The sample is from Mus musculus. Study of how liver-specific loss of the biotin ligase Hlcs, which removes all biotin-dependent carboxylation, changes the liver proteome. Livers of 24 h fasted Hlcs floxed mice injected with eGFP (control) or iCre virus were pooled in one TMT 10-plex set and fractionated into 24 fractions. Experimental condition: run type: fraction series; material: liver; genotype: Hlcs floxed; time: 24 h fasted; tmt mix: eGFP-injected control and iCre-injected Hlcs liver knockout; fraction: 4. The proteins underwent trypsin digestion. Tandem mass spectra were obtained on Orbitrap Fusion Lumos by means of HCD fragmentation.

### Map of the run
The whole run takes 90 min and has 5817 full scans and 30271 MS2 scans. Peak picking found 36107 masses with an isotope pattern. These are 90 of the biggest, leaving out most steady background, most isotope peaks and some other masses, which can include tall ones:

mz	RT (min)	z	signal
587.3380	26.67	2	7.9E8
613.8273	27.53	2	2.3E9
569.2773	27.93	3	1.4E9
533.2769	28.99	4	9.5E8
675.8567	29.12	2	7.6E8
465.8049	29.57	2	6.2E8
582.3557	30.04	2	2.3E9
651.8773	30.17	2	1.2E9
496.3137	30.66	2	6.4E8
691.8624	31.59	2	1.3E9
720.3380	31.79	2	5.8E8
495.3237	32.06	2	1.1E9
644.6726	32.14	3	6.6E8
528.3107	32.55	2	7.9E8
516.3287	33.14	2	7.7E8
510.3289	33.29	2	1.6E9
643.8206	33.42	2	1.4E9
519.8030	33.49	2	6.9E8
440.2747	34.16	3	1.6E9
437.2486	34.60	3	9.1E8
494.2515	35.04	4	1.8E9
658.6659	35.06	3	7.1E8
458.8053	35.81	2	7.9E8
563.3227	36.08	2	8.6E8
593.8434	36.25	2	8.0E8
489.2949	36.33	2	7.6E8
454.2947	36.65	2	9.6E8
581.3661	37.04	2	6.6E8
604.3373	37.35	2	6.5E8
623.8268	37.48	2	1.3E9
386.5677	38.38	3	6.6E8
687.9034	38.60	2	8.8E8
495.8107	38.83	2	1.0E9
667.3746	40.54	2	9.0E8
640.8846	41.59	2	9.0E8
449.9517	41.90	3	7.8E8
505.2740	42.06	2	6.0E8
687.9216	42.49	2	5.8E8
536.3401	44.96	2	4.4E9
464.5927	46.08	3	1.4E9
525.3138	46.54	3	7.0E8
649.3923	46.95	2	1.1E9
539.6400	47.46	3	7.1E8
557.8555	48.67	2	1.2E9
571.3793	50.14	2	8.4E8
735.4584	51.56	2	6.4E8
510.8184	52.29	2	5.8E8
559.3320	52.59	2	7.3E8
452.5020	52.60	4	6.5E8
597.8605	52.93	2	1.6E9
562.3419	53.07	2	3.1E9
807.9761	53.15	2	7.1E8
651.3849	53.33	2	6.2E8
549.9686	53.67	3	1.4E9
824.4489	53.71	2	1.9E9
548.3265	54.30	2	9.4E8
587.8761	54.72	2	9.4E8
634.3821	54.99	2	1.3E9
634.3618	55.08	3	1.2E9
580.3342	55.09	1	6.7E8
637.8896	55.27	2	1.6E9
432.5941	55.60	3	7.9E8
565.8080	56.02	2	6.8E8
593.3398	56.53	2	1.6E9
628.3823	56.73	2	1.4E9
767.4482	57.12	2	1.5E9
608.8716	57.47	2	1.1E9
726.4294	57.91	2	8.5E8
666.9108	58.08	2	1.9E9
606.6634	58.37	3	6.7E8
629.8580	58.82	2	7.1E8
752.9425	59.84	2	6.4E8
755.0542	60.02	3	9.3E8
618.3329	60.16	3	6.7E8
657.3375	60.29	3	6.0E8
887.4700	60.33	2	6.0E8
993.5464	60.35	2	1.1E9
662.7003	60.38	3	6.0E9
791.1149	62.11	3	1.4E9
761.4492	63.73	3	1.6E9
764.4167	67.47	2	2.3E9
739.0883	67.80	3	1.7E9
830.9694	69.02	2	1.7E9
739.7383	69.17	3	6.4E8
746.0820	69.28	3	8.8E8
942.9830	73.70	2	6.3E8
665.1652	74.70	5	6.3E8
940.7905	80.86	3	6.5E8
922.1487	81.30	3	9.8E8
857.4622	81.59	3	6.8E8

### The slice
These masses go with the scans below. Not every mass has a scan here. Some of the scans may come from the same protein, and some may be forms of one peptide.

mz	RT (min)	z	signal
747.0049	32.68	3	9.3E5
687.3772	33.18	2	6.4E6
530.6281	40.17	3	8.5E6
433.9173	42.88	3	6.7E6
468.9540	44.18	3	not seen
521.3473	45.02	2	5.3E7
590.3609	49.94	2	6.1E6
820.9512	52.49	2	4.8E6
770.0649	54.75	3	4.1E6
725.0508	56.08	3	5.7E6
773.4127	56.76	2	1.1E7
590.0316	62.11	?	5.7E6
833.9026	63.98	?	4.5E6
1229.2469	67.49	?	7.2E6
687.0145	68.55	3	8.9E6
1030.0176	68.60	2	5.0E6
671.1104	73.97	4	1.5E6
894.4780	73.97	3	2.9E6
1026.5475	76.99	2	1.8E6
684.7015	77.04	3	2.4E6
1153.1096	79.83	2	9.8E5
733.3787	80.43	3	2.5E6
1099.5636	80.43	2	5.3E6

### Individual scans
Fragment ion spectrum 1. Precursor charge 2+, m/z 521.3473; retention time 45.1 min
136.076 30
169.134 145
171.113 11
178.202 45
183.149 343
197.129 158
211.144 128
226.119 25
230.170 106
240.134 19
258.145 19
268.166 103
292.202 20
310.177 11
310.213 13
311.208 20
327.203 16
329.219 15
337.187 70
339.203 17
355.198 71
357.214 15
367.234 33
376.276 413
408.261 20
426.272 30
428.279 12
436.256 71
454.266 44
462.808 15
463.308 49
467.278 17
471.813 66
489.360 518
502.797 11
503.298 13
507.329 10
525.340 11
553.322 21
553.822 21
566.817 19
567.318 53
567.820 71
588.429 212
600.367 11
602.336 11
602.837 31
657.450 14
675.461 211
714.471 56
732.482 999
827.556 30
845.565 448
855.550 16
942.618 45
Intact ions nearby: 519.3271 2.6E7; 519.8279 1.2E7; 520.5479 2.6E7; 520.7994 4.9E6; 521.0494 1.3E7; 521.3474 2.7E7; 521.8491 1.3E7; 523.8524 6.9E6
Fragment assignments:
  376.28 y1+ +K[TMT6plex]
  489.36 y2+ +I
  588.43 y3+ +V
  675.46 y4+ +S
  732.48 y5+ +G
  845.57 y6+ +L
  942.62 y7+ +P
  471.81 y7++
  197.13 b2+ +VP
  310.21 b3+ +L
  367.23 b4+ +G
  454.27 b5+ +S
  657.45 y4-H2O+
  714.47 y5-H2O+
  827.56 y6-H2O+
  462.81 y7-H2O++
  292.20 b3-H2O+
  436.26 b5-H2O+
  169.13 a2+
  426.27 a5+
  171.11 internal LG
  183.15 internal PL-CO
  211.14 internal PL
  240.13 internal LGS-H2O
  258.15 internal LGS
  268.17 internal PLG
  355.20 internal PLGS
  357.21 internal LGSV
  230.17 tag ion
Best hit: VPLGSVIK[TMT6plex] (near certain)

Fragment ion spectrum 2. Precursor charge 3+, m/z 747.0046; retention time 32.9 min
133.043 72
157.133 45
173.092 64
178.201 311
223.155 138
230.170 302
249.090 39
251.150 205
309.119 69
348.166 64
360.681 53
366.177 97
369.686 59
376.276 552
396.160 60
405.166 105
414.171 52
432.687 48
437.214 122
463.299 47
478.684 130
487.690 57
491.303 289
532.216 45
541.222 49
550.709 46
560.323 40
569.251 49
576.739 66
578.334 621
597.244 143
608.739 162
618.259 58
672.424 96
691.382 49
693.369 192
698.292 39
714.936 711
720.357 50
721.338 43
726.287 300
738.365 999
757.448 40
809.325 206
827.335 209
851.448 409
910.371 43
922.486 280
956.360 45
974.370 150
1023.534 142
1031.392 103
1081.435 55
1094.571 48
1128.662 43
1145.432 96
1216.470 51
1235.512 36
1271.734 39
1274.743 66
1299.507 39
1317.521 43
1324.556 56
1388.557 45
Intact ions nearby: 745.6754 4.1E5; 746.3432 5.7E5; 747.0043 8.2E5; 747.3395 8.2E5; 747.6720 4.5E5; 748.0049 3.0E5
Fragment assignments:
  376.28 y1+ +K[TMT6plex]
  491.30 y2+ +D
  578.33 y3+ +S
  738.37 y4+ +C[Carbamidomethyl]
  369.69 y4++
  851.45 y5+ +I
  922.49 y6+ +A
  1023.53 y7+ +T
  1094.57 y8+ +A
  251.15 b2+ +HL
  366.18 b3+ +D
  437.21 b4+ +A
  597.24 b5+ +C[Carbamidomethyl]
  726.29 b6+ +E
  827.34 b7+ +T
  414.17 b7++
  974.37 b8+ +M[Oxidation]
  487.69 b8++
  1031.39 b9+ +G
  1145.43 b10+ +N
  1216.47 b11+ +A
  608.74 b11++
  1317.52 b12+ +T
  1388.56 b13+ +A
  560.32 y3-H2O+
  720.36 y4-H2O+
  721.34 y4-NH3+
  360.68 y4-H2O++
  348.17 b3-H2O+
  809.33 b7-H2O+
  405.17 b7-H2O++
  910.37 b8-CH4SO+
  956.36 b8-H2O+
  478.68 b8-H2O++
  1081.44 b10-CH4SO+
  1299.51 b12-H2O+
  1324.56 b13-CH4SO+
  223.16 a2+
  569.25 a5+
  698.29 a6+
  173.09 internal AT
  249.09 internal TM[Oxidation]
  133.04 immonium C(cam)
  230.17 tag ion
Best hit: HLDAC[Carbamidomethyl]ETM[Oxidation]GNATAIC[Carbamidomethyl]SDK[TMT6plex] (near certain)

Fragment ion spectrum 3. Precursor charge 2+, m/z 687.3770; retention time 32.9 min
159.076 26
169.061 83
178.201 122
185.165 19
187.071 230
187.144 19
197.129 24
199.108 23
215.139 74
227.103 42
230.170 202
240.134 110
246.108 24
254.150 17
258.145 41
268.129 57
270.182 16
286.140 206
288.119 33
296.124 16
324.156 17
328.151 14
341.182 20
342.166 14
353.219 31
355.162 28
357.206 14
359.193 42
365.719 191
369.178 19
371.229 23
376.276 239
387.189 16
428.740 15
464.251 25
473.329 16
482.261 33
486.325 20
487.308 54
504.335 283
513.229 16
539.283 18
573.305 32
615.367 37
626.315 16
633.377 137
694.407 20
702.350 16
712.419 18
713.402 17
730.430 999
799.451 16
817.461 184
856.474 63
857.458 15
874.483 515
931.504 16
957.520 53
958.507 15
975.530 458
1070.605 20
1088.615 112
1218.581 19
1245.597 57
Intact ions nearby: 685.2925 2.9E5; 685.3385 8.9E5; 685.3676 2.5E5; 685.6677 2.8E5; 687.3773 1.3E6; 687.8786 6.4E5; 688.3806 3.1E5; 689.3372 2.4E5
Fragment assignments:
  376.28 y1+ +K[TMT6plex]
  504.34 y2+ +Q
  633.38 y3+ +E
  730.43 y4+ +P
  817.46 y5+ +S
  874.48 y6+ +G
  975.53 y7+ +T
  1088.62 y8+ +L
  187.07 b2+ +EG
  286.14 b3+ +V
  486.33 y2-H2O+
  487.31 y2-NH3+
  615.37 y3-H2O+
  712.42 y4-H2O+
  713.40 y4-NH3+
  799.45 y5-H2O+
  856.47 y6-H2O+
  857.46 y6-NH3+
  428.74 y6-H2O++
  957.52 y7-H2O+
  958.51 y7-NH3+
  1070.61 y8-H2O+
  169.06 b2-H2O+
  268.13 b3-H2O+
  482.26 b5-H2O+
  539.28 b6-H2O+
  626.32 b7-H2O+
  159.08 a2+
  258.15 a3+
  187.14 internal LT-CO
  197.13 internal LT-H2O
  199.11 internal PE-CO
  215.14 internal LT
  227.10 internal PE
  246.11 internal TGS
  270.18 internal GVL
  355.16 internal PEQ
  359.19 internal LTGS
  371.23 internal GVLT
  230.17 tag ion
Best hit: EGVLTGSPEQK[TMT6plex] (near certain)

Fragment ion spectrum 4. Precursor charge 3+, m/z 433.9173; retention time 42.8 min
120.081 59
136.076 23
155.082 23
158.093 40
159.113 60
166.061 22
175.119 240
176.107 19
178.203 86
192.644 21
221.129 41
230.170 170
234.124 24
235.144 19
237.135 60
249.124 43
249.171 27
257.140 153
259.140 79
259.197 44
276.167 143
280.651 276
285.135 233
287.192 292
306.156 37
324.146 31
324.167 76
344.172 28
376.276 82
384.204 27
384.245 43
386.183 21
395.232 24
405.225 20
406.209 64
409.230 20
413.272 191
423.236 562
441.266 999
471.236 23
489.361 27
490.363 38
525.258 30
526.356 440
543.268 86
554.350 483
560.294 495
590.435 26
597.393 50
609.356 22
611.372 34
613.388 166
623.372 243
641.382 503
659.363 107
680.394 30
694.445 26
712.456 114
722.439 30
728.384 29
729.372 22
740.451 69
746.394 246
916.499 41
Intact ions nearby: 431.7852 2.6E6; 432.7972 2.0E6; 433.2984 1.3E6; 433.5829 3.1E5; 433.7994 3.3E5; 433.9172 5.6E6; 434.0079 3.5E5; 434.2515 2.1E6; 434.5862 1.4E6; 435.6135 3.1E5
Fragment assignments:
  175.12 y1+ +R
  276.17 y2+ +T
  423.24 y3+ +F
  560.29 y4+ +H
  280.65 y4++
  659.36 y5+ +V
  746.39 y6+ +S
  916.50 y8+ +GI
  287.19 b1+ +[TMT6plex]-G
  384.25 b2+ +P
  441.27 b3+ +G
  554.35 b4+ +I
  641.38 b5+ +S
  740.45 b6+ +V
  158.09 y1-NH3+
  259.14 y2-NH3+
  405.23 y3-H2O+
  406.21 y3-NH3+
  543.27 y4-NH3+
  728.38 y6-H2O+
  729.37 y6-NH3+
  623.37 b5-H2O+
  722.44 b6-H2O+
  259.20 a1+
  413.27 a3+
  526.36 a4+
  613.39 a5+
  712.46 a6+
  155.08 internal PG
  221.13 internal FT-CO
  237.14 internal VH
  249.12 internal FT
  257.14 internal HF-CO
  285.14 internal HF
  306.16 internal SVH-H2O
  324.17 internal SVH
  384.20 internal VHF
  386.18 internal HFT
  471.24 internal SVHF
  120.08 immonium F
  230.17 tag ion
Best hit: [TMT6plex]-GPGISVHFTR (near certain)

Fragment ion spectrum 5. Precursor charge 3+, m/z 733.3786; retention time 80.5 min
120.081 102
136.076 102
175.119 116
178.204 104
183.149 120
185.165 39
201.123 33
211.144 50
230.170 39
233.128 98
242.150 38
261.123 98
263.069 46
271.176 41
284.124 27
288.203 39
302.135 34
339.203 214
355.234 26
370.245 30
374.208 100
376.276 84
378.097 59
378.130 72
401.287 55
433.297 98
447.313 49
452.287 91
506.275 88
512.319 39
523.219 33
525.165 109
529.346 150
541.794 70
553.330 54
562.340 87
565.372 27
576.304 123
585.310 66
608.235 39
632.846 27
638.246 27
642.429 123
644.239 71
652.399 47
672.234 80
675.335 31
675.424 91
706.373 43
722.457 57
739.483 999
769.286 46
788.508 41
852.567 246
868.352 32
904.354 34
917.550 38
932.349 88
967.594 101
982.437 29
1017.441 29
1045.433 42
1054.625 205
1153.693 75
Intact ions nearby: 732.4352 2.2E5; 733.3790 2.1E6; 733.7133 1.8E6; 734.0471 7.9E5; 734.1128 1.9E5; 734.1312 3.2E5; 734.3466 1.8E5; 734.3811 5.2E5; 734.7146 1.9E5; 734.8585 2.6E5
Fragment assignments:
  175.12 y1+ +R
  288.20 y2+ +L
  401.29 y3+ +L
  529.35 y4+ +Q
  642.43 y5+ +I
  739.48 y6+ +P
  370.25 y6++
  852.57 y7+ +I
  967.59 y8+ +D
  1054.63 y9+ +S
  1153.69 y10+ +V
  378.13 b3+ +FDD
  525.17 b4+ +M[Oxidation]
  672.23 b5+ +F
  769.29 b6+ +P
  932.35 b7+ +Y
  1045.43 b8+ +L
  271.18 y2-NH3+
  512.32 y4-NH3+
  722.46 y6-NH3+
  608.24 b5-CH4SO+
  868.35 b7-CH4SO+
  644.24 a5+
  904.35 a7+
  1017.44 a8+
  183.15 internal IP-CO
  211.14 internal IP
  233.13 internal PY-CO
  242.15 internal IQ
  261.12 internal PY
  263.07 internal DM[Oxidation]
  284.12 internal VSD-H2O
  302.14 internal VSD
  339.20 internal PIQ
  355.23 internal IQL
  374.21 internal PYL
  378.10 internal DDM[Oxidation]
  452.29 internal IPIQ
  565.37 internal PIQLL
  675.34 internal PYLVSD
  120.08 immonium F
  136.08 immonium Y
Best hit: FDDM[Oxidation]FPYLVSDIPIQLLR (near certain)

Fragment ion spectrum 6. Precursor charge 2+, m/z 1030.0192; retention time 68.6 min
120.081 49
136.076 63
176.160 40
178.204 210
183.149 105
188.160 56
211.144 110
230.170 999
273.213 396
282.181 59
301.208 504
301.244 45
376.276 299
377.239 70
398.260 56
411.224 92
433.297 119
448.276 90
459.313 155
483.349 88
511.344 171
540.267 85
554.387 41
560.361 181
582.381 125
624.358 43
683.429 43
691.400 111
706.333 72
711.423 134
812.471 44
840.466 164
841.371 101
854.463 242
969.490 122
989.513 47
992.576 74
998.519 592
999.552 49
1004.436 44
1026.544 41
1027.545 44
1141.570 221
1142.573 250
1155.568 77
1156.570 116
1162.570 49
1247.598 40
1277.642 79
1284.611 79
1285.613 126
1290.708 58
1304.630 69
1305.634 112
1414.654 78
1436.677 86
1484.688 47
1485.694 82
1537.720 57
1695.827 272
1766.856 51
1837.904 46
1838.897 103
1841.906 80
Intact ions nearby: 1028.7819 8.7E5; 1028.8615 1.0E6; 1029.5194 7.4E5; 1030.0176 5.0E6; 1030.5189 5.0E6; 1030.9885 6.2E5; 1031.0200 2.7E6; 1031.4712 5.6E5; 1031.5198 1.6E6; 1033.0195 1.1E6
Fragment assignments:
  376.28 y1+ +K[TMT6plex]
  624.36 y3+ +TM[Oxidation]
  301.21 b1+ +[TMT6plex]-A
  398.26 b2+ +P
  511.34 b3+ +L
  582.38 b4+ +A
  711.42 b5+ +E
  840.47 b6+ +E
  1026.54 b7+ +W
  1141.57 b8+ +D
  1304.63 b9+ +Y
  459.31 y2-CH4SO+
  560.36 y3-CH4SO+
  691.40 y4-CH4SO+
  854.46 y5-CH4SO+
  969.49 y6-CH4SO+
  1155.57 y7-CH4SO+
  1284.61 y8-CH4SO+
  1484.69 y10-CH4SO+
  273.21 a1+
  483.35 a3+
  554.39 a4+
  683.43 a5+
  812.47 a6+
  282.18 internal PLA
  411.22 internal PLAE
  540.27 internal PLAEE
  136.08 immonium Y
  230.17 tag ion
  1027.55 b7+ M+1
  1142.57 b8+ M+1
  1485.69 y10-CH4SO+ M+1
Best hit: [TMT6plex]-APLAEEWDYMTM[Oxidation]K[TMT6plex] (very likely)

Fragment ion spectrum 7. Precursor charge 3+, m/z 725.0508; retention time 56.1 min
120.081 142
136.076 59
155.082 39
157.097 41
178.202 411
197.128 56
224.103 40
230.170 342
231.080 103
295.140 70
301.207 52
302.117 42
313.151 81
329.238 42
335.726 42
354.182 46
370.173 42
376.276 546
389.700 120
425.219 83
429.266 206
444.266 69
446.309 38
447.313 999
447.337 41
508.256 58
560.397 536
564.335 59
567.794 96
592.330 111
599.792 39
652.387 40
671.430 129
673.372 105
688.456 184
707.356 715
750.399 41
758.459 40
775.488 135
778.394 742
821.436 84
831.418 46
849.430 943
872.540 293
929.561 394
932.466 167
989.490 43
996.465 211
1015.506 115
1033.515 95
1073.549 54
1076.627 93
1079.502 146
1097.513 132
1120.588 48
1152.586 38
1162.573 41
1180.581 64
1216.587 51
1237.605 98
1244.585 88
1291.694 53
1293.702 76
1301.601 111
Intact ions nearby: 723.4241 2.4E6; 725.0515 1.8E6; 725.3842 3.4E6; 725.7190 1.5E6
Fragment assignments:
  376.28 y1+ +K[TMT6plex]
  447.31 y2+ +A
  560.40 y3+ +I
  688.46 y4+ +Q
  775.49 y5+ +S
  872.54 y6+ +P
  929.56 y7+ +G
  1076.63 y8+ +F
  301.21 b1+ +[TMT6plex]-A
  429.27 b2+ +Q
  592.33 b3+ +Y
  707.36 b4+ +D
  778.39 b5+ +A
  849.43 b6+ +A
  996.47 b7+ +M[Oxidation]
  1097.51 b8+ +T
  1244.59 b9+ +F
  1301.60 b10+ +G
  671.43 y4-NH3+
  758.46 y5-NH3+
  831.42 b6-H2O+
  932.47 b7-CH4SO+
  1033.52 b8-CH4SO+
  1079.50 b8-H2O+
  1180.58 b9-CH4SO+
  1237.61 b10-CH4SO+
  564.34 a3+
  750.40 a5+
  821.44 a6+
  1216.59 a9+
  155.08 internal GP
  295.14 internal PSQ-H2O
  313.15 internal PSQ
  370.17 internal GPSQ
  120.08 immonium F
  136.08 immonium Y
  230.17 tag ion
Best hit: [TMT6plex]-AQYDAAM[Oxidation]TFGPSQIAK[TMT6plex] (near certain)

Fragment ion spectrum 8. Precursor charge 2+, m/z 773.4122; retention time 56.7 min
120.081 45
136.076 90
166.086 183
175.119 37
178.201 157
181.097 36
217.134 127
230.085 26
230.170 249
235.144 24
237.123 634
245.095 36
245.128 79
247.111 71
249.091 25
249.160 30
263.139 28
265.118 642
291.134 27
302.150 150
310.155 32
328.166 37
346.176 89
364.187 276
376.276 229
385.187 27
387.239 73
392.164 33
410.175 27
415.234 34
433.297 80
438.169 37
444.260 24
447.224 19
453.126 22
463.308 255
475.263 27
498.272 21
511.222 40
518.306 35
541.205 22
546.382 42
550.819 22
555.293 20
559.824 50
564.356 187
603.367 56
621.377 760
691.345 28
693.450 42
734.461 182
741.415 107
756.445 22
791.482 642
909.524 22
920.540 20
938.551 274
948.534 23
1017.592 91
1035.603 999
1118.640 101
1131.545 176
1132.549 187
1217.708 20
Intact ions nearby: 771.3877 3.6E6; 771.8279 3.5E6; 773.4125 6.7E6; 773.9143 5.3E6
Fragment assignments:
  376.28 y1+ +K[TMT6plex]
  463.31 y2+ +S
  564.36 y3+ +T
  621.38 y4+ +G
  734.46 y5+ +L
  791.48 y6+ +G
  938.55 y7+ +F
  1035.60 y8+ +P
  518.31 y8++
  265.12 b2+ +TY
  364.19 b3+ +V
  511.22 b4+ +M[Oxidation]
  603.37 y4-H2O+
  387.24 y6-H2O++
  920.54 y7-H2O+
  1017.59 y8-H2O+
  1118.64 y9-CH4SO+
  1217.71 y10-CH4SO+
  247.11 b2-H2O+
  346.18 b3-H2O+
  447.22 b4-CH4SO+
  691.35 b6-CH4SO+
  237.12 a2+
  741.42 p-CH4SO++
  217.13 internal PF-CO
  235.14 internal YV-CO
  245.10 internal M[Oxidation]P
  245.13 internal PF
  263.14 internal YV
  302.15 internal PFG
  392.16 internal M[Oxidation]PF
  410.18 internal YVM[Oxidation]
  415.23 internal PFGL
  120.08 immonium F
  136.08 immonium Y
  230.17 tag ion
Best hit: TYVM[Oxidation]PFGLGTSK[TMT6plex] (near certain)

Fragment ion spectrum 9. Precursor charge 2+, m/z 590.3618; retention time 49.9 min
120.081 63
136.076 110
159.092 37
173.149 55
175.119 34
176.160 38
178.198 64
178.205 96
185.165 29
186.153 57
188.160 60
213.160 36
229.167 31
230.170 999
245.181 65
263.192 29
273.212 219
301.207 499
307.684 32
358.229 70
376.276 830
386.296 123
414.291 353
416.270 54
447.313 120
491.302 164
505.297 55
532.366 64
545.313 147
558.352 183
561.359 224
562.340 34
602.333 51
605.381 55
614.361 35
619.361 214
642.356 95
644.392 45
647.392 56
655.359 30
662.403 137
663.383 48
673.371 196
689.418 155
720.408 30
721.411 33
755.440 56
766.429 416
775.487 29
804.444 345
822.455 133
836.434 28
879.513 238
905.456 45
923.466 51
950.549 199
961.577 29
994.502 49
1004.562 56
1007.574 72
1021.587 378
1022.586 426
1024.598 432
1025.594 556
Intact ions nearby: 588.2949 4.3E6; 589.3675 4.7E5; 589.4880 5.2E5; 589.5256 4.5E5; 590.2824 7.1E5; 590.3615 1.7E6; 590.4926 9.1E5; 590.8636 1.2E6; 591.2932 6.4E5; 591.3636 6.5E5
Fragment assignments:
  376.28 y1+ +K[TMT6plex]
  766.43 y5+
  879.51 y6+ +L
  301.21 b1+ +[TMT6plex]-A
  414.29 b2+ +L
  804.44 b6+
  273.21 a1+
  386.30 a2+
  230.17 tag ion
Best hit: [TMT6plex]-ALGAM[Dioxidation]VK[TMT6plex] (very likely)

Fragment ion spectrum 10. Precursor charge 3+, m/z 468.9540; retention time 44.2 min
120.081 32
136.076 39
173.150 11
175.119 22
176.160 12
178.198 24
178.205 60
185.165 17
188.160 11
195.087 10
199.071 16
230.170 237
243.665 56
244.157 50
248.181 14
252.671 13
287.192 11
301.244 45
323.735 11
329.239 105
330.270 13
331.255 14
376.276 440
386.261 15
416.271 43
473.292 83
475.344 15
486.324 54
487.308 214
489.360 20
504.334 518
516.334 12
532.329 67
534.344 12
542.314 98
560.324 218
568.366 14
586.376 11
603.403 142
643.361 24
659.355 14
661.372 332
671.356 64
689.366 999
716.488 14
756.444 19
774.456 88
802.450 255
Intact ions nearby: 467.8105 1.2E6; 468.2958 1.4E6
Fragment assignments:
  376.28 y1+ +K[TMT6plex]
  504.33 y2+ +Q
  252.67 y2++
  603.40 y3+ +V
  716.49 y4+ +L
  329.24 b1+ +[TMT6plex]-V
  416.27 b2+ +S
  473.29 b3+ +G
  560.32 b4+ +S
  689.37 b5+ +E
  802.45 b6+ +L
  486.32 y2-H2O+
  487.31 y2-NH3+
  244.16 y2-NH3++
  586.38 y3-NH3+
  542.31 b4-H2O+
  671.36 b5-H2O+
  301.24 a1+
  532.33 a4+
  661.37 a5+
  774.46 a6+
  230.17 tag ion
Best hit: [TMT6plex]-VSGSELVQK[TMT6plex] (near certain)

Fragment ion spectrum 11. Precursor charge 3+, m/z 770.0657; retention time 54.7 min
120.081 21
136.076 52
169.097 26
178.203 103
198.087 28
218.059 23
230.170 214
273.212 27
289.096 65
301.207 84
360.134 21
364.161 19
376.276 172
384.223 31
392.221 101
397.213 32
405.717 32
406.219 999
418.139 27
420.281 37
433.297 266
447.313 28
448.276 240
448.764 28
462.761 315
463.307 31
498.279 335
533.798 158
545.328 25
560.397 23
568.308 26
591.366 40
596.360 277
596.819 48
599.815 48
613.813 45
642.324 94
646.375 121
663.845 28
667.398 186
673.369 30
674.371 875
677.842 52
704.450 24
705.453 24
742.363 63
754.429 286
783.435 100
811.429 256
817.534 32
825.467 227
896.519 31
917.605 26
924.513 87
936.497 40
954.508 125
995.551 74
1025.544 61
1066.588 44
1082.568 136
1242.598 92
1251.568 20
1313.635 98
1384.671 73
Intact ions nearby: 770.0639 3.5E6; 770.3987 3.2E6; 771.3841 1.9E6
Fragment assignments:
  376.28 y1+ +K[TMT6plex]
  433.30 y2+ +G
  596.36 y3+ +Y
  667.40 y4+ +A
  754.43 y5+ +S
  825.47 y6+ +A
  954.51 y7+ +E
  1025.54 y8+ +A
  1082.57 y9+ +G
  1242.60 y10+ +C[Carbamidomethyl]
  1313.64 y11+ +A
  1384.67 y12+ +A
  301.21 b1+ +[TMT6plex]-A
  448.28 b2+ +F
  545.33 b3+ +P
  674.37 b4+ +E
  811.43 b5+ +H
  406.22 b5++
  924.51 b6+ +L
  462.76 b6++
  995.55 b7+ +A
  498.28 b7++
  1066.59 b8+ +A
  533.80 b8++
  613.81 b9++ +C[Carbamidomethyl]
  642.32 b10++ +G
  677.84 b11++ +A
  742.36 b12++ +E
  936.50 y7-H2O+
  397.21 b5-H2O++
  273.21 a1+
  420.28 a2+
  646.38 a4+
  783.44 a5+
  896.52 a6+
  218.06 internal C[Carbamidomethyl]G
  289.10 internal AC[Carbamidomethyl]G
  360.13 internal AAC[Carbamidomethyl]G
  364.16 internal PEH
  418.14 internal C[Carbamidomethyl]GAE
  120.08 immonium F
  136.08 immonium Y
  230.17 tag ion
Best hit: [TMT6plex]-AFPEHLAAC[Carbamidomethyl]GAEASAYGK[TMT6plex] (near certain)

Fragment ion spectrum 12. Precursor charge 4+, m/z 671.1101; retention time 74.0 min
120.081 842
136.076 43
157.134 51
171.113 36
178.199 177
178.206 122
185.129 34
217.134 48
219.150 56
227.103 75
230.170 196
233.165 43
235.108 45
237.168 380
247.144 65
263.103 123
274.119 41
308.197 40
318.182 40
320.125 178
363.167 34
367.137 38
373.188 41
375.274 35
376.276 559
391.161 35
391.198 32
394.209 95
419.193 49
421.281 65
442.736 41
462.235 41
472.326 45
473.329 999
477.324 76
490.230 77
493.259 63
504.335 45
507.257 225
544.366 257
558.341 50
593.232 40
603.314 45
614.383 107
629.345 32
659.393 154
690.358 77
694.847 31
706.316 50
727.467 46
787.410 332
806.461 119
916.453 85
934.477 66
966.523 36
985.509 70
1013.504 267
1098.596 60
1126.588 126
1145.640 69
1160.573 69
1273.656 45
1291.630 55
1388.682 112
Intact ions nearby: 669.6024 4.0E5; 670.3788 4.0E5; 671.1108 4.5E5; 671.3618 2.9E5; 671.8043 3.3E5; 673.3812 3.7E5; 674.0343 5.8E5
Fragment assignments:
  376.28 y1+ +K[TMT6plex]
  473.33 y2+ +P
  237.17 y2++
  544.37 y3+ +A
  659.39 y4+ +D
  806.46 y5+ +F
  1145.64 y8+ +PEI
  966.52 y15++
  320.13 b3+ +GDF
  419.19 b4+ +V
  490.23 b5+ +A
  603.31 b6+ +L
  391.20 a4+
  462.24 a5+
  157.13 internal AL-CO
  171.11 internal VA
  185.13 internal AL
  219.15 internal FV-CO
  227.10 internal PE
  235.11 internal DF-CO
  247.14 internal FV
  263.10 internal DF
  308.20 internal PPL
  318.18 internal FVA
  367.14 internal HND
  421.28 internal PPLI
  558.34 internal PPLIH
  690.36 internal PLIHND
  120.08 immonium F
  230.17 tag ion
Best hit: GDFVALFPPLIHNDPEIFDAPK[TMT6plex] (near certain)

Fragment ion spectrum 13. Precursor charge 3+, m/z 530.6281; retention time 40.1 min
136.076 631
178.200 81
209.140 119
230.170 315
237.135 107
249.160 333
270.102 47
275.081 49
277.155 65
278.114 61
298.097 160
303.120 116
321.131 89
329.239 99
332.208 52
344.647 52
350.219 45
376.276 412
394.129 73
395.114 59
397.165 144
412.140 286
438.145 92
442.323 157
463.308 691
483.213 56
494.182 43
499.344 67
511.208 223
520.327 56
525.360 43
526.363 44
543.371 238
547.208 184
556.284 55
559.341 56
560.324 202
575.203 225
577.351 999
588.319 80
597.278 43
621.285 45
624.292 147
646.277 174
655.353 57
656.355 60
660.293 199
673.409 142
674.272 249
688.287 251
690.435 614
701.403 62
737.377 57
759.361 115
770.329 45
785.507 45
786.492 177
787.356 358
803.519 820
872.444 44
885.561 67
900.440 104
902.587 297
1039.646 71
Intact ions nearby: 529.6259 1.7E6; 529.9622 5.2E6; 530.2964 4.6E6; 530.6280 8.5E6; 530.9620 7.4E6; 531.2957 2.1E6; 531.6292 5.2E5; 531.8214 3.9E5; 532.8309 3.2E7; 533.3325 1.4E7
Fragment assignments:
  376.28 y1+ +K[TMT6plex]
  463.31 y2+ +S
  577.35 y3+ +N
  690.44 y4+ +L
  803.52 y5+ +L
  902.59 y6+ +V
  1039.65 y7+ +H
  520.33 y7++
  277.16 b2+ +IY
  688.29 b5+ +NC[Carbamidomethyl]H
  344.65 b5++
  787.36 b6+ +V
  900.44 b7+ +L
  559.34 y3-H2O+
  560.32 y3-NH3+
  673.41 y4-NH3+
  785.51 y5-H2O+
  786.49 y5-NH3+
  885.56 y6-NH3+
  770.33 b6-NH3+
  249.16 a2+
  660.29 a5+
  759.36 a6+
  872.44 a7+
  209.14 internal HV-CO
  237.14 internal HV
  270.10 internal C[Carbamidomethyl]H-CO
  275.08 internal NC[Carbamidomethyl]
  278.11 internal YN
  298.10 internal C[Carbamidomethyl]H
  350.22 internal HVL
  397.17 internal C[Carbamidomethyl]HV
  412.14 internal NC[Carbamidomethyl]H
  438.15 internal YNC[Carbamidomethyl]
  511.21 internal NC[Carbamidomethyl]HV
  575.20 internal YNC[Carbamidomethyl]H
  136.08 immonium Y
  230.17 tag ion
Best hit: IYNC[Carbamidomethyl]HVLLNSK[TMT6plex] (near certain)

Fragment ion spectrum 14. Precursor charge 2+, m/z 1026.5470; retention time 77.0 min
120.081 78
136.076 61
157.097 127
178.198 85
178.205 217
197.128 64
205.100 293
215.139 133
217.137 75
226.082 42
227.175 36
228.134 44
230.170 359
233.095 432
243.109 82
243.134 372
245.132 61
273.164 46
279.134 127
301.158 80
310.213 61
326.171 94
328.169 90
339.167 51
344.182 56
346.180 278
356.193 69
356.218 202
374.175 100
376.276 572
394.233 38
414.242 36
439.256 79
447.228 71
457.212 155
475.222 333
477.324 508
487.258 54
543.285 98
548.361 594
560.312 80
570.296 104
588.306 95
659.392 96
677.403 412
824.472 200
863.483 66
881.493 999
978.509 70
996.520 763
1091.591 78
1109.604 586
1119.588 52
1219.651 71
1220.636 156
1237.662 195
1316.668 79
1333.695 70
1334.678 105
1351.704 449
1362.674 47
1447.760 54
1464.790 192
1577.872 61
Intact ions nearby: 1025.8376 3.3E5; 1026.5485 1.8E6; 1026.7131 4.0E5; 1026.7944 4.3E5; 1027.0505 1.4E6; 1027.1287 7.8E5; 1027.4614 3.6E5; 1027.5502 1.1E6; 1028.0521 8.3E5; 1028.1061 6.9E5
Fragment assignments:
  376.28 y1+ +K[TMT6plex]
  477.32 y2+ +T
  548.36 y3+ +A
  677.40 y4+ +E
  824.47 y5+ +F
  881.49 y6+ +G
  996.52 y7+ +D
  1109.60 y8+ +L
  1237.66 y9+ +Q
  1351.70 y10+ +N
  1464.79 y11+ +L
  1577.87 y12+ +L
  233.10 b2+ +TM
  346.18 b3+ +L
  475.22 b4+ +E
  588.31 b5+ +L
  659.39 y4-H2O+
  863.48 y6-H2O+
  978.51 y7-H2O+
  1091.59 y8-H2O+
  1219.65 y9-H2O+
  1220.64 y9-NH3+
  1333.70 y10-H2O+
  1334.68 y10-NH3+
  1447.76 y11-NH3+
  328.17 b3-H2O+
  457.21 b4-H2O+
  570.30 b5-H2O+
  205.10 a2+
  447.23 a4+
  560.31 a5+
  215.14 internal LE-CO
  217.14 internal ML-CO
  227.18 internal LL
  228.13 internal LN
  243.11 internal NQ
  243.13 internal LE
  245.13 internal ML
  356.19 internal LNQ
  356.22 internal LEL
  374.18 internal MLE
  487.26 internal MLEL
  120.08 immonium F
  230.17 tag ion
Best hit: TMLELLNQLDGFEATK[TMT6plex] (near certain)

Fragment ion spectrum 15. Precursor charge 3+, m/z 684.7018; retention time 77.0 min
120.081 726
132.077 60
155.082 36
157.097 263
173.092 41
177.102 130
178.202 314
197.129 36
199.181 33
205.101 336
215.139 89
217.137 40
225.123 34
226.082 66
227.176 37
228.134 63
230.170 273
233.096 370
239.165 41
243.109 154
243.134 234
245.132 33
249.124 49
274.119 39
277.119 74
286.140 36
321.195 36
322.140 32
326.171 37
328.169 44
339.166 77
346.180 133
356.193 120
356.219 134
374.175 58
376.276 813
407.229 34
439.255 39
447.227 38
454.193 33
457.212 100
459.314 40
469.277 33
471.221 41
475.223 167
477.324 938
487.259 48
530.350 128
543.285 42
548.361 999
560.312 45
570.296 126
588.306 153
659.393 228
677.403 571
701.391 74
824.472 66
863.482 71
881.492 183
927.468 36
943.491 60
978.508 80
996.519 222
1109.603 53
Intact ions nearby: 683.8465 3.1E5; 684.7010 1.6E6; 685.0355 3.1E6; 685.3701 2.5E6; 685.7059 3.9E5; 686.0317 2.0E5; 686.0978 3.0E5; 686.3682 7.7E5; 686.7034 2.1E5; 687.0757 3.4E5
The same neutral mass as scan 14, in a different charge state and at about the same time. Recurring here: scan 14's y1+, y2+, y3+, y4+, y5+, y6+, y7+ and y8+.
Fragment assignments:
  376.28 y1+ +K[TMT6plex]
  477.32 y2+ +T
  239.17 y2++
  548.36 y3+ +A
  677.40 y4+ +E
  824.47 y5+ +F
  881.49 y6+ +G
  996.52 y7+ +D
  1109.60 y8+ +L
  233.10 b2+ +TM
  346.18 b3+ +L
  475.22 b4+ +E
  588.31 b5+ +L
  701.39 b6+ +L
  943.49 b8+ +NQ
  459.31 y2-H2O+
  530.35 y3-H2O+
  659.39 y4-H2O+
  863.48 y6-H2O+
  978.51 y7-H2O+
  328.17 b3-H2O+
  457.21 b4-H2O+
  570.30 b5-H2O+
  205.10 a2+
  447.23 a4+
  560.31 a5+
  155.08 internal AT-H2O
  173.09 internal AT
  199.18 internal LL-CO
  215.14 internal LE-CO
  217.14 internal ML-CO
  225.12 internal LE-H2O
  227.18 internal LL
  228.13 internal LN
  243.11 internal NQ
  243.13 internal LE
  245.13 internal ML
  249.12 internal FE-CO
  277.12 internal FE
  286.14 internal LDG
  356.19 internal LNQ
  356.22 internal LEL
  374.18 internal MLE
  469.28 internal LLNQ
  471.22 internal NQLD
  487.26 internal MLEL
  120.08 immonium F
  230.17 tag ion
Best hit: TMLELLNQLDGFEATK[TMT6plex] (near certain)

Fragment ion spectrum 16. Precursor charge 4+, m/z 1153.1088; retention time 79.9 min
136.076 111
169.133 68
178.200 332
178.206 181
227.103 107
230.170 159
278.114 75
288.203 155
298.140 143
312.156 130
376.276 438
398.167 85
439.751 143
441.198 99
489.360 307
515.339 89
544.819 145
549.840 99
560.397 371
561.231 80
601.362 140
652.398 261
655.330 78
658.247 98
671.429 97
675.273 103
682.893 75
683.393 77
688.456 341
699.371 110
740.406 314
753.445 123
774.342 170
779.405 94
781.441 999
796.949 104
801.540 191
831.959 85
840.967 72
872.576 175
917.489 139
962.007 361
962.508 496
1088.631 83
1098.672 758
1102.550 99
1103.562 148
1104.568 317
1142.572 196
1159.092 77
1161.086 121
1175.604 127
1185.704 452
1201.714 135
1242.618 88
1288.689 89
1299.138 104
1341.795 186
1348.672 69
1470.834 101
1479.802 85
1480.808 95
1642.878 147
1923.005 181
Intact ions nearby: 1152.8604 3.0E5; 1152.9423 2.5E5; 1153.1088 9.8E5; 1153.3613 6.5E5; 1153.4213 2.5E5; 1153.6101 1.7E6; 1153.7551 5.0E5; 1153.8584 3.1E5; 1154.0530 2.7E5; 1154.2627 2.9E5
Fragment assignments:
  376.28 y1+ +K[TMT6plex]
  489.36 y2+ +L
  560.40 y3+ +A
  688.46 y4+ +Q
  801.54 y5+ +L
  872.58 y6+ +A
  1098.67 y8+ +PE
  549.84 y8++
  1185.70 y9+ +S
  1341.80 y11+ +GV
  1470.83 y12+ +E
  515.34 b3+ +[TMT6plex]-LTA
  652.40 b4+ +H
  781.44 b5+ +E
  439.75 b6++ +P
  1088.63 b8+ +PL
  544.82 b8++
  1201.71 b9+ +L
  601.36 b9++
  682.89 b10++ +Y
  1479.80 b11+ +D
  740.41 b11++
  796.95 b12++ +L
  1923.01 b15+ +SQD
  962.01 b15++
  1103.56 b18++ +PGE
  1299.14 b21++ +NYN
  1348.67 b22++ +V
  671.43 y4-NH3+
  753.45 a5+
  227.10 internal EP
  278.11 internal NY
  298.14 internal PEA
  398.17 internal QDPG
  561.23 internal PGENY
  675.27 internal PGENYN
  699.37 internal PPLLYD
  136.08 immonium Y
  230.17 tag ion
  683.39 b10++ M+1
  962.51 b15++ M+1
  1480.81 b11+ M+1
Best hit: [TMT6plex]-LTAHEPPLLYDLSQDPGENYNVLESIEGVSPEALQALK[TMT6plex] selected as M+1 (near certain)

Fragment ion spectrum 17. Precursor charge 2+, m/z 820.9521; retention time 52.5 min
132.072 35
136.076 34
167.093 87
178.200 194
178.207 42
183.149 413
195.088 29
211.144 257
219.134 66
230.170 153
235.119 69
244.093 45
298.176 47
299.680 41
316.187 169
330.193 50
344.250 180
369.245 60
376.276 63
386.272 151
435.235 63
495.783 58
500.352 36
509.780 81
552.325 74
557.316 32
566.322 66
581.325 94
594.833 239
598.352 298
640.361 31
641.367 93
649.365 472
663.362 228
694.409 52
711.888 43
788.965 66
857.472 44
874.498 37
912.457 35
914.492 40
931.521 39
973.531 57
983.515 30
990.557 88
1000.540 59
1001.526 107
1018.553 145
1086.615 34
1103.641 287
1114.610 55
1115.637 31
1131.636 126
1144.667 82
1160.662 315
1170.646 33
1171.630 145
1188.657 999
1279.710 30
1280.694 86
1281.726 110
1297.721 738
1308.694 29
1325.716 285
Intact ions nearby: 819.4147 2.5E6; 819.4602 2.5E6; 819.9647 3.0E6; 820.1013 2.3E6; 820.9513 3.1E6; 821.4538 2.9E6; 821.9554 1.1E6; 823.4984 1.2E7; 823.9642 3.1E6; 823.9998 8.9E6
Fragment assignments:
  219.13 y2+ +LS
  316.19 y3+ +P
  386.27 b1+ +[TMT6plex]-R
  598.35 b3+ +PD
  874.50 b5+ +LY
  931.52 b6+ +G
  1018.55 b7+ +S
  509.78 b7++
  1131.64 b8+ +L
  566.32 b8++
  1188.66 b9+ +G
  594.83 b9++
  1325.72 b10+ +H
  663.36 b10++
  711.89 b11++ +P
  298.18 y3-H2O+
  435.24 y4-H2O+
  912.46 y9-H2O+
  581.33 b3-NH3+
  694.41 b4-NH3+
  857.47 b5-NH3+
  914.49 b6-NH3+
  1000.54 b7-H2O+
  1001.53 b7-NH3+
  1114.61 b8-NH3+
  557.32 b8-H2O++
  1170.65 b9-H2O+
  1171.63 b9-NH3+
  1308.69 b10-NH3+
  990.56 a7+
  1103.64 a8+
  1160.66 a9+
  1297.72 a10+
  167.09 internal GH-CO
  183.15 internal PL-CO
  195.09 internal GH
  211.14 internal PL
  235.12 internal HP
  136.08 immonium Y
  230.17 tag ion
Best hit: [TMT6plex]-RPDLYGSLGHPLS (near certain)

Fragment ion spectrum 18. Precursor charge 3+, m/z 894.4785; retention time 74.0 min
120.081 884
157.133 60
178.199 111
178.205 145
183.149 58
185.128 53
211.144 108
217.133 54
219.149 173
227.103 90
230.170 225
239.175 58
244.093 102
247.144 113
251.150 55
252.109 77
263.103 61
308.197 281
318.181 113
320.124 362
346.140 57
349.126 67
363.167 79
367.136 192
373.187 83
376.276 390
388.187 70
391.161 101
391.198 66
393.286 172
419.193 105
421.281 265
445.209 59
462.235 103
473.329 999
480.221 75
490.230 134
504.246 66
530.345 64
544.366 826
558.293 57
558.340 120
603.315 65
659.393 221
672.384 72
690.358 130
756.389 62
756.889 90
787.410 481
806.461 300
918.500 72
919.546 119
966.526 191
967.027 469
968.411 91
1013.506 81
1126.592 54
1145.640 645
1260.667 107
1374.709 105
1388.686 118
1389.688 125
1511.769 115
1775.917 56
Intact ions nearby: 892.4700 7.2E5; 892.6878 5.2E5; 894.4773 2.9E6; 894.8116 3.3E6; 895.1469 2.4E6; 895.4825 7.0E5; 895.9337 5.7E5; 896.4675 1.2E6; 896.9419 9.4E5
The same neutral mass as scan 12, in a different charge state and at about the same time. The peaks in common include that scan's b6+, y1+, y2+, y3+, y4+, y5+, y8+ and y15++.
Fragment assignments:
  376.28 y1+ +K[TMT6plex]
  473.33 y2+ +P
  544.37 y3+ +A
  659.39 y4+ +D
  806.46 y5+ +F
  919.55 y6+ +I
  1145.64 y8+ +PE
  1260.67 y9+ +D
  1374.71 y10+ +N
  1511.77 y11+ +H
  756.39 y11++
  966.53 y15++
  320.12 b3+ +GDF
  419.19 b4+ +V
  490.23 b5+ +A
  603.32 b6+ +L
  391.20 a4+
  462.24 a5+
  157.13 internal AL-CO
  183.15 internal PL-CO
  185.13 internal AL
  211.14 internal PL
  219.15 internal FV-CO
  227.10 internal PE
  247.14 internal FV
  251.15 internal IH
  252.11 internal HN
  263.10 internal DF
  308.20 internal PPL
  318.18 internal FVA
  367.14 internal HND
  421.28 internal PPLI
  480.22 internal IHND
  558.34 internal PPLIH
  672.38 internal PPLIHN
  690.36 internal PLIHND
  120.08 immonium F
  230.17 tag ion
  756.89 y11++ M+1
Best hit: GDFVALFPPLIHNDPEIFDAPK[TMT6plex] (near certain)

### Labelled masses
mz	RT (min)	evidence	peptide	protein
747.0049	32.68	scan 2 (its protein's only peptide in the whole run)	HLDAC[Carbamidomethyl]ETM[Oxidation]GNATAIC[Carbamidomethyl]SDK[TMT6plex]	Atp2b4 (or a close relative) (rests on one peptide)
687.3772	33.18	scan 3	EGVLTGSPEQK[TMT6plex]	Gcn1
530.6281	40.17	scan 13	IYNC[Carbamidomethyl]HVLLNSK[TMT6plex]	Nit1
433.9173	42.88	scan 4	[TMT6plex]-GPGISVHFTR	Cyp7b1
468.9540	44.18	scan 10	[TMT6plex]-VSGSELVQK[TMT6plex]	Psmc5
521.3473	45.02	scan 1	VPLGSVIK[TMT6plex]	Maob
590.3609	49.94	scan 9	[TMT6plex]-ALGAM[Dioxidation]VK[TMT6plex]	Gcn1
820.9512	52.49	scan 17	[TMT6plex]-RPDLYGSLGHPLS	Nit1
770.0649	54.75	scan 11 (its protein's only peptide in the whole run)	[TMT6plex]-AFPEHLAAC[Carbamidomethyl]GAEASAYGK[TMT6plex]	Ndufaf8 (rests on one peptide)
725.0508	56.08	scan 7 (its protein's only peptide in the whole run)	[TMT6plex]-AQYDAAM[Oxidation]TFGPSQIAK[TMT6plex]	Arsa (rests on one peptide)
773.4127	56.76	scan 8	TYVM[Oxidation]PFGLGTSK[TMT6plex]	Cyp7b1
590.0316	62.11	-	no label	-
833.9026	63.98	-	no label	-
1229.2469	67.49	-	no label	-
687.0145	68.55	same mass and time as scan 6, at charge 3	[TMT6plex]-APLAEEWDYMTM[Oxidation]K[TMT6plex]	Maob
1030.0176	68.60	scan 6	[TMT6plex]-APLAEEWDYMTM[Oxidation]K[TMT6plex]	Maob
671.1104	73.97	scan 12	GDFVALFPPLIHNDPEIFDAPK[TMT6plex]	Cyp7b1
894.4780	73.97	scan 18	GDFVALFPPLIHNDPEIFDAPK[TMT6plex]	Cyp7b1
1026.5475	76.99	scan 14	TMLELLNQLDGFEATK[TMT6plex]	Psmc5
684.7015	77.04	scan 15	TMLELLNQLDGFEATK[TMT6plex]	Psmc5
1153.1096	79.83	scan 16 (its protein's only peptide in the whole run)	[TMT6plex]-LTAHEPPLLYDLSQDPGENYNVLESIEGVSPEALQALK[TMT6plex] selected as M+1	Arsa (rests on one peptide)
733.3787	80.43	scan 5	FDDM[Oxidation]FPYLVSDIPIQLLR	Cyp7b1
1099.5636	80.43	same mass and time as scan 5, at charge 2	FDDM[Oxidation]FPYLVSDIPIQLLR	Cyp7b1

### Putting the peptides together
- Scans 1 and 6: 2 peptides of Amine oxidase [flavin-containing] B (Maob, Q8BW75). These scans cover residues 137-149 and 289-296 of its 520 residues.
- Scans 3 and 9: 2 peptides of Stalled ribosome sensor GCN1 (Gcn1, E9PVA8). These scans cover residues 1680-1686 and 2270-2280 of its 2671 residues.
- Scans 4, 5, 8, 12 and 18: 4 peptides of Cytochrome P450 7B1 (Cyp7b1, Q60991). These scans cover residues 217-234, 332-341, 388-409 and 435-446 of its 507 residues.
- Scans 7 and 16: 2 peptides of Arylsulfatase A (Arsa, P50428). These scans cover residues 419-456 and 463-478 of its 506 residues.
- Scans 10, 14 and 15: 2 peptides of 26S proteasome regulatory subunit 8 (Psmc5, P62196). These scans cover residues 214-222 and 272-287 of its 406 residues.
- Scans 13 and 17: 2 peptides of Deaminated glutathione amidase (Nit1, Q8VDK1). These scans cover residues 138-148 and 311-323 of its 323 residues.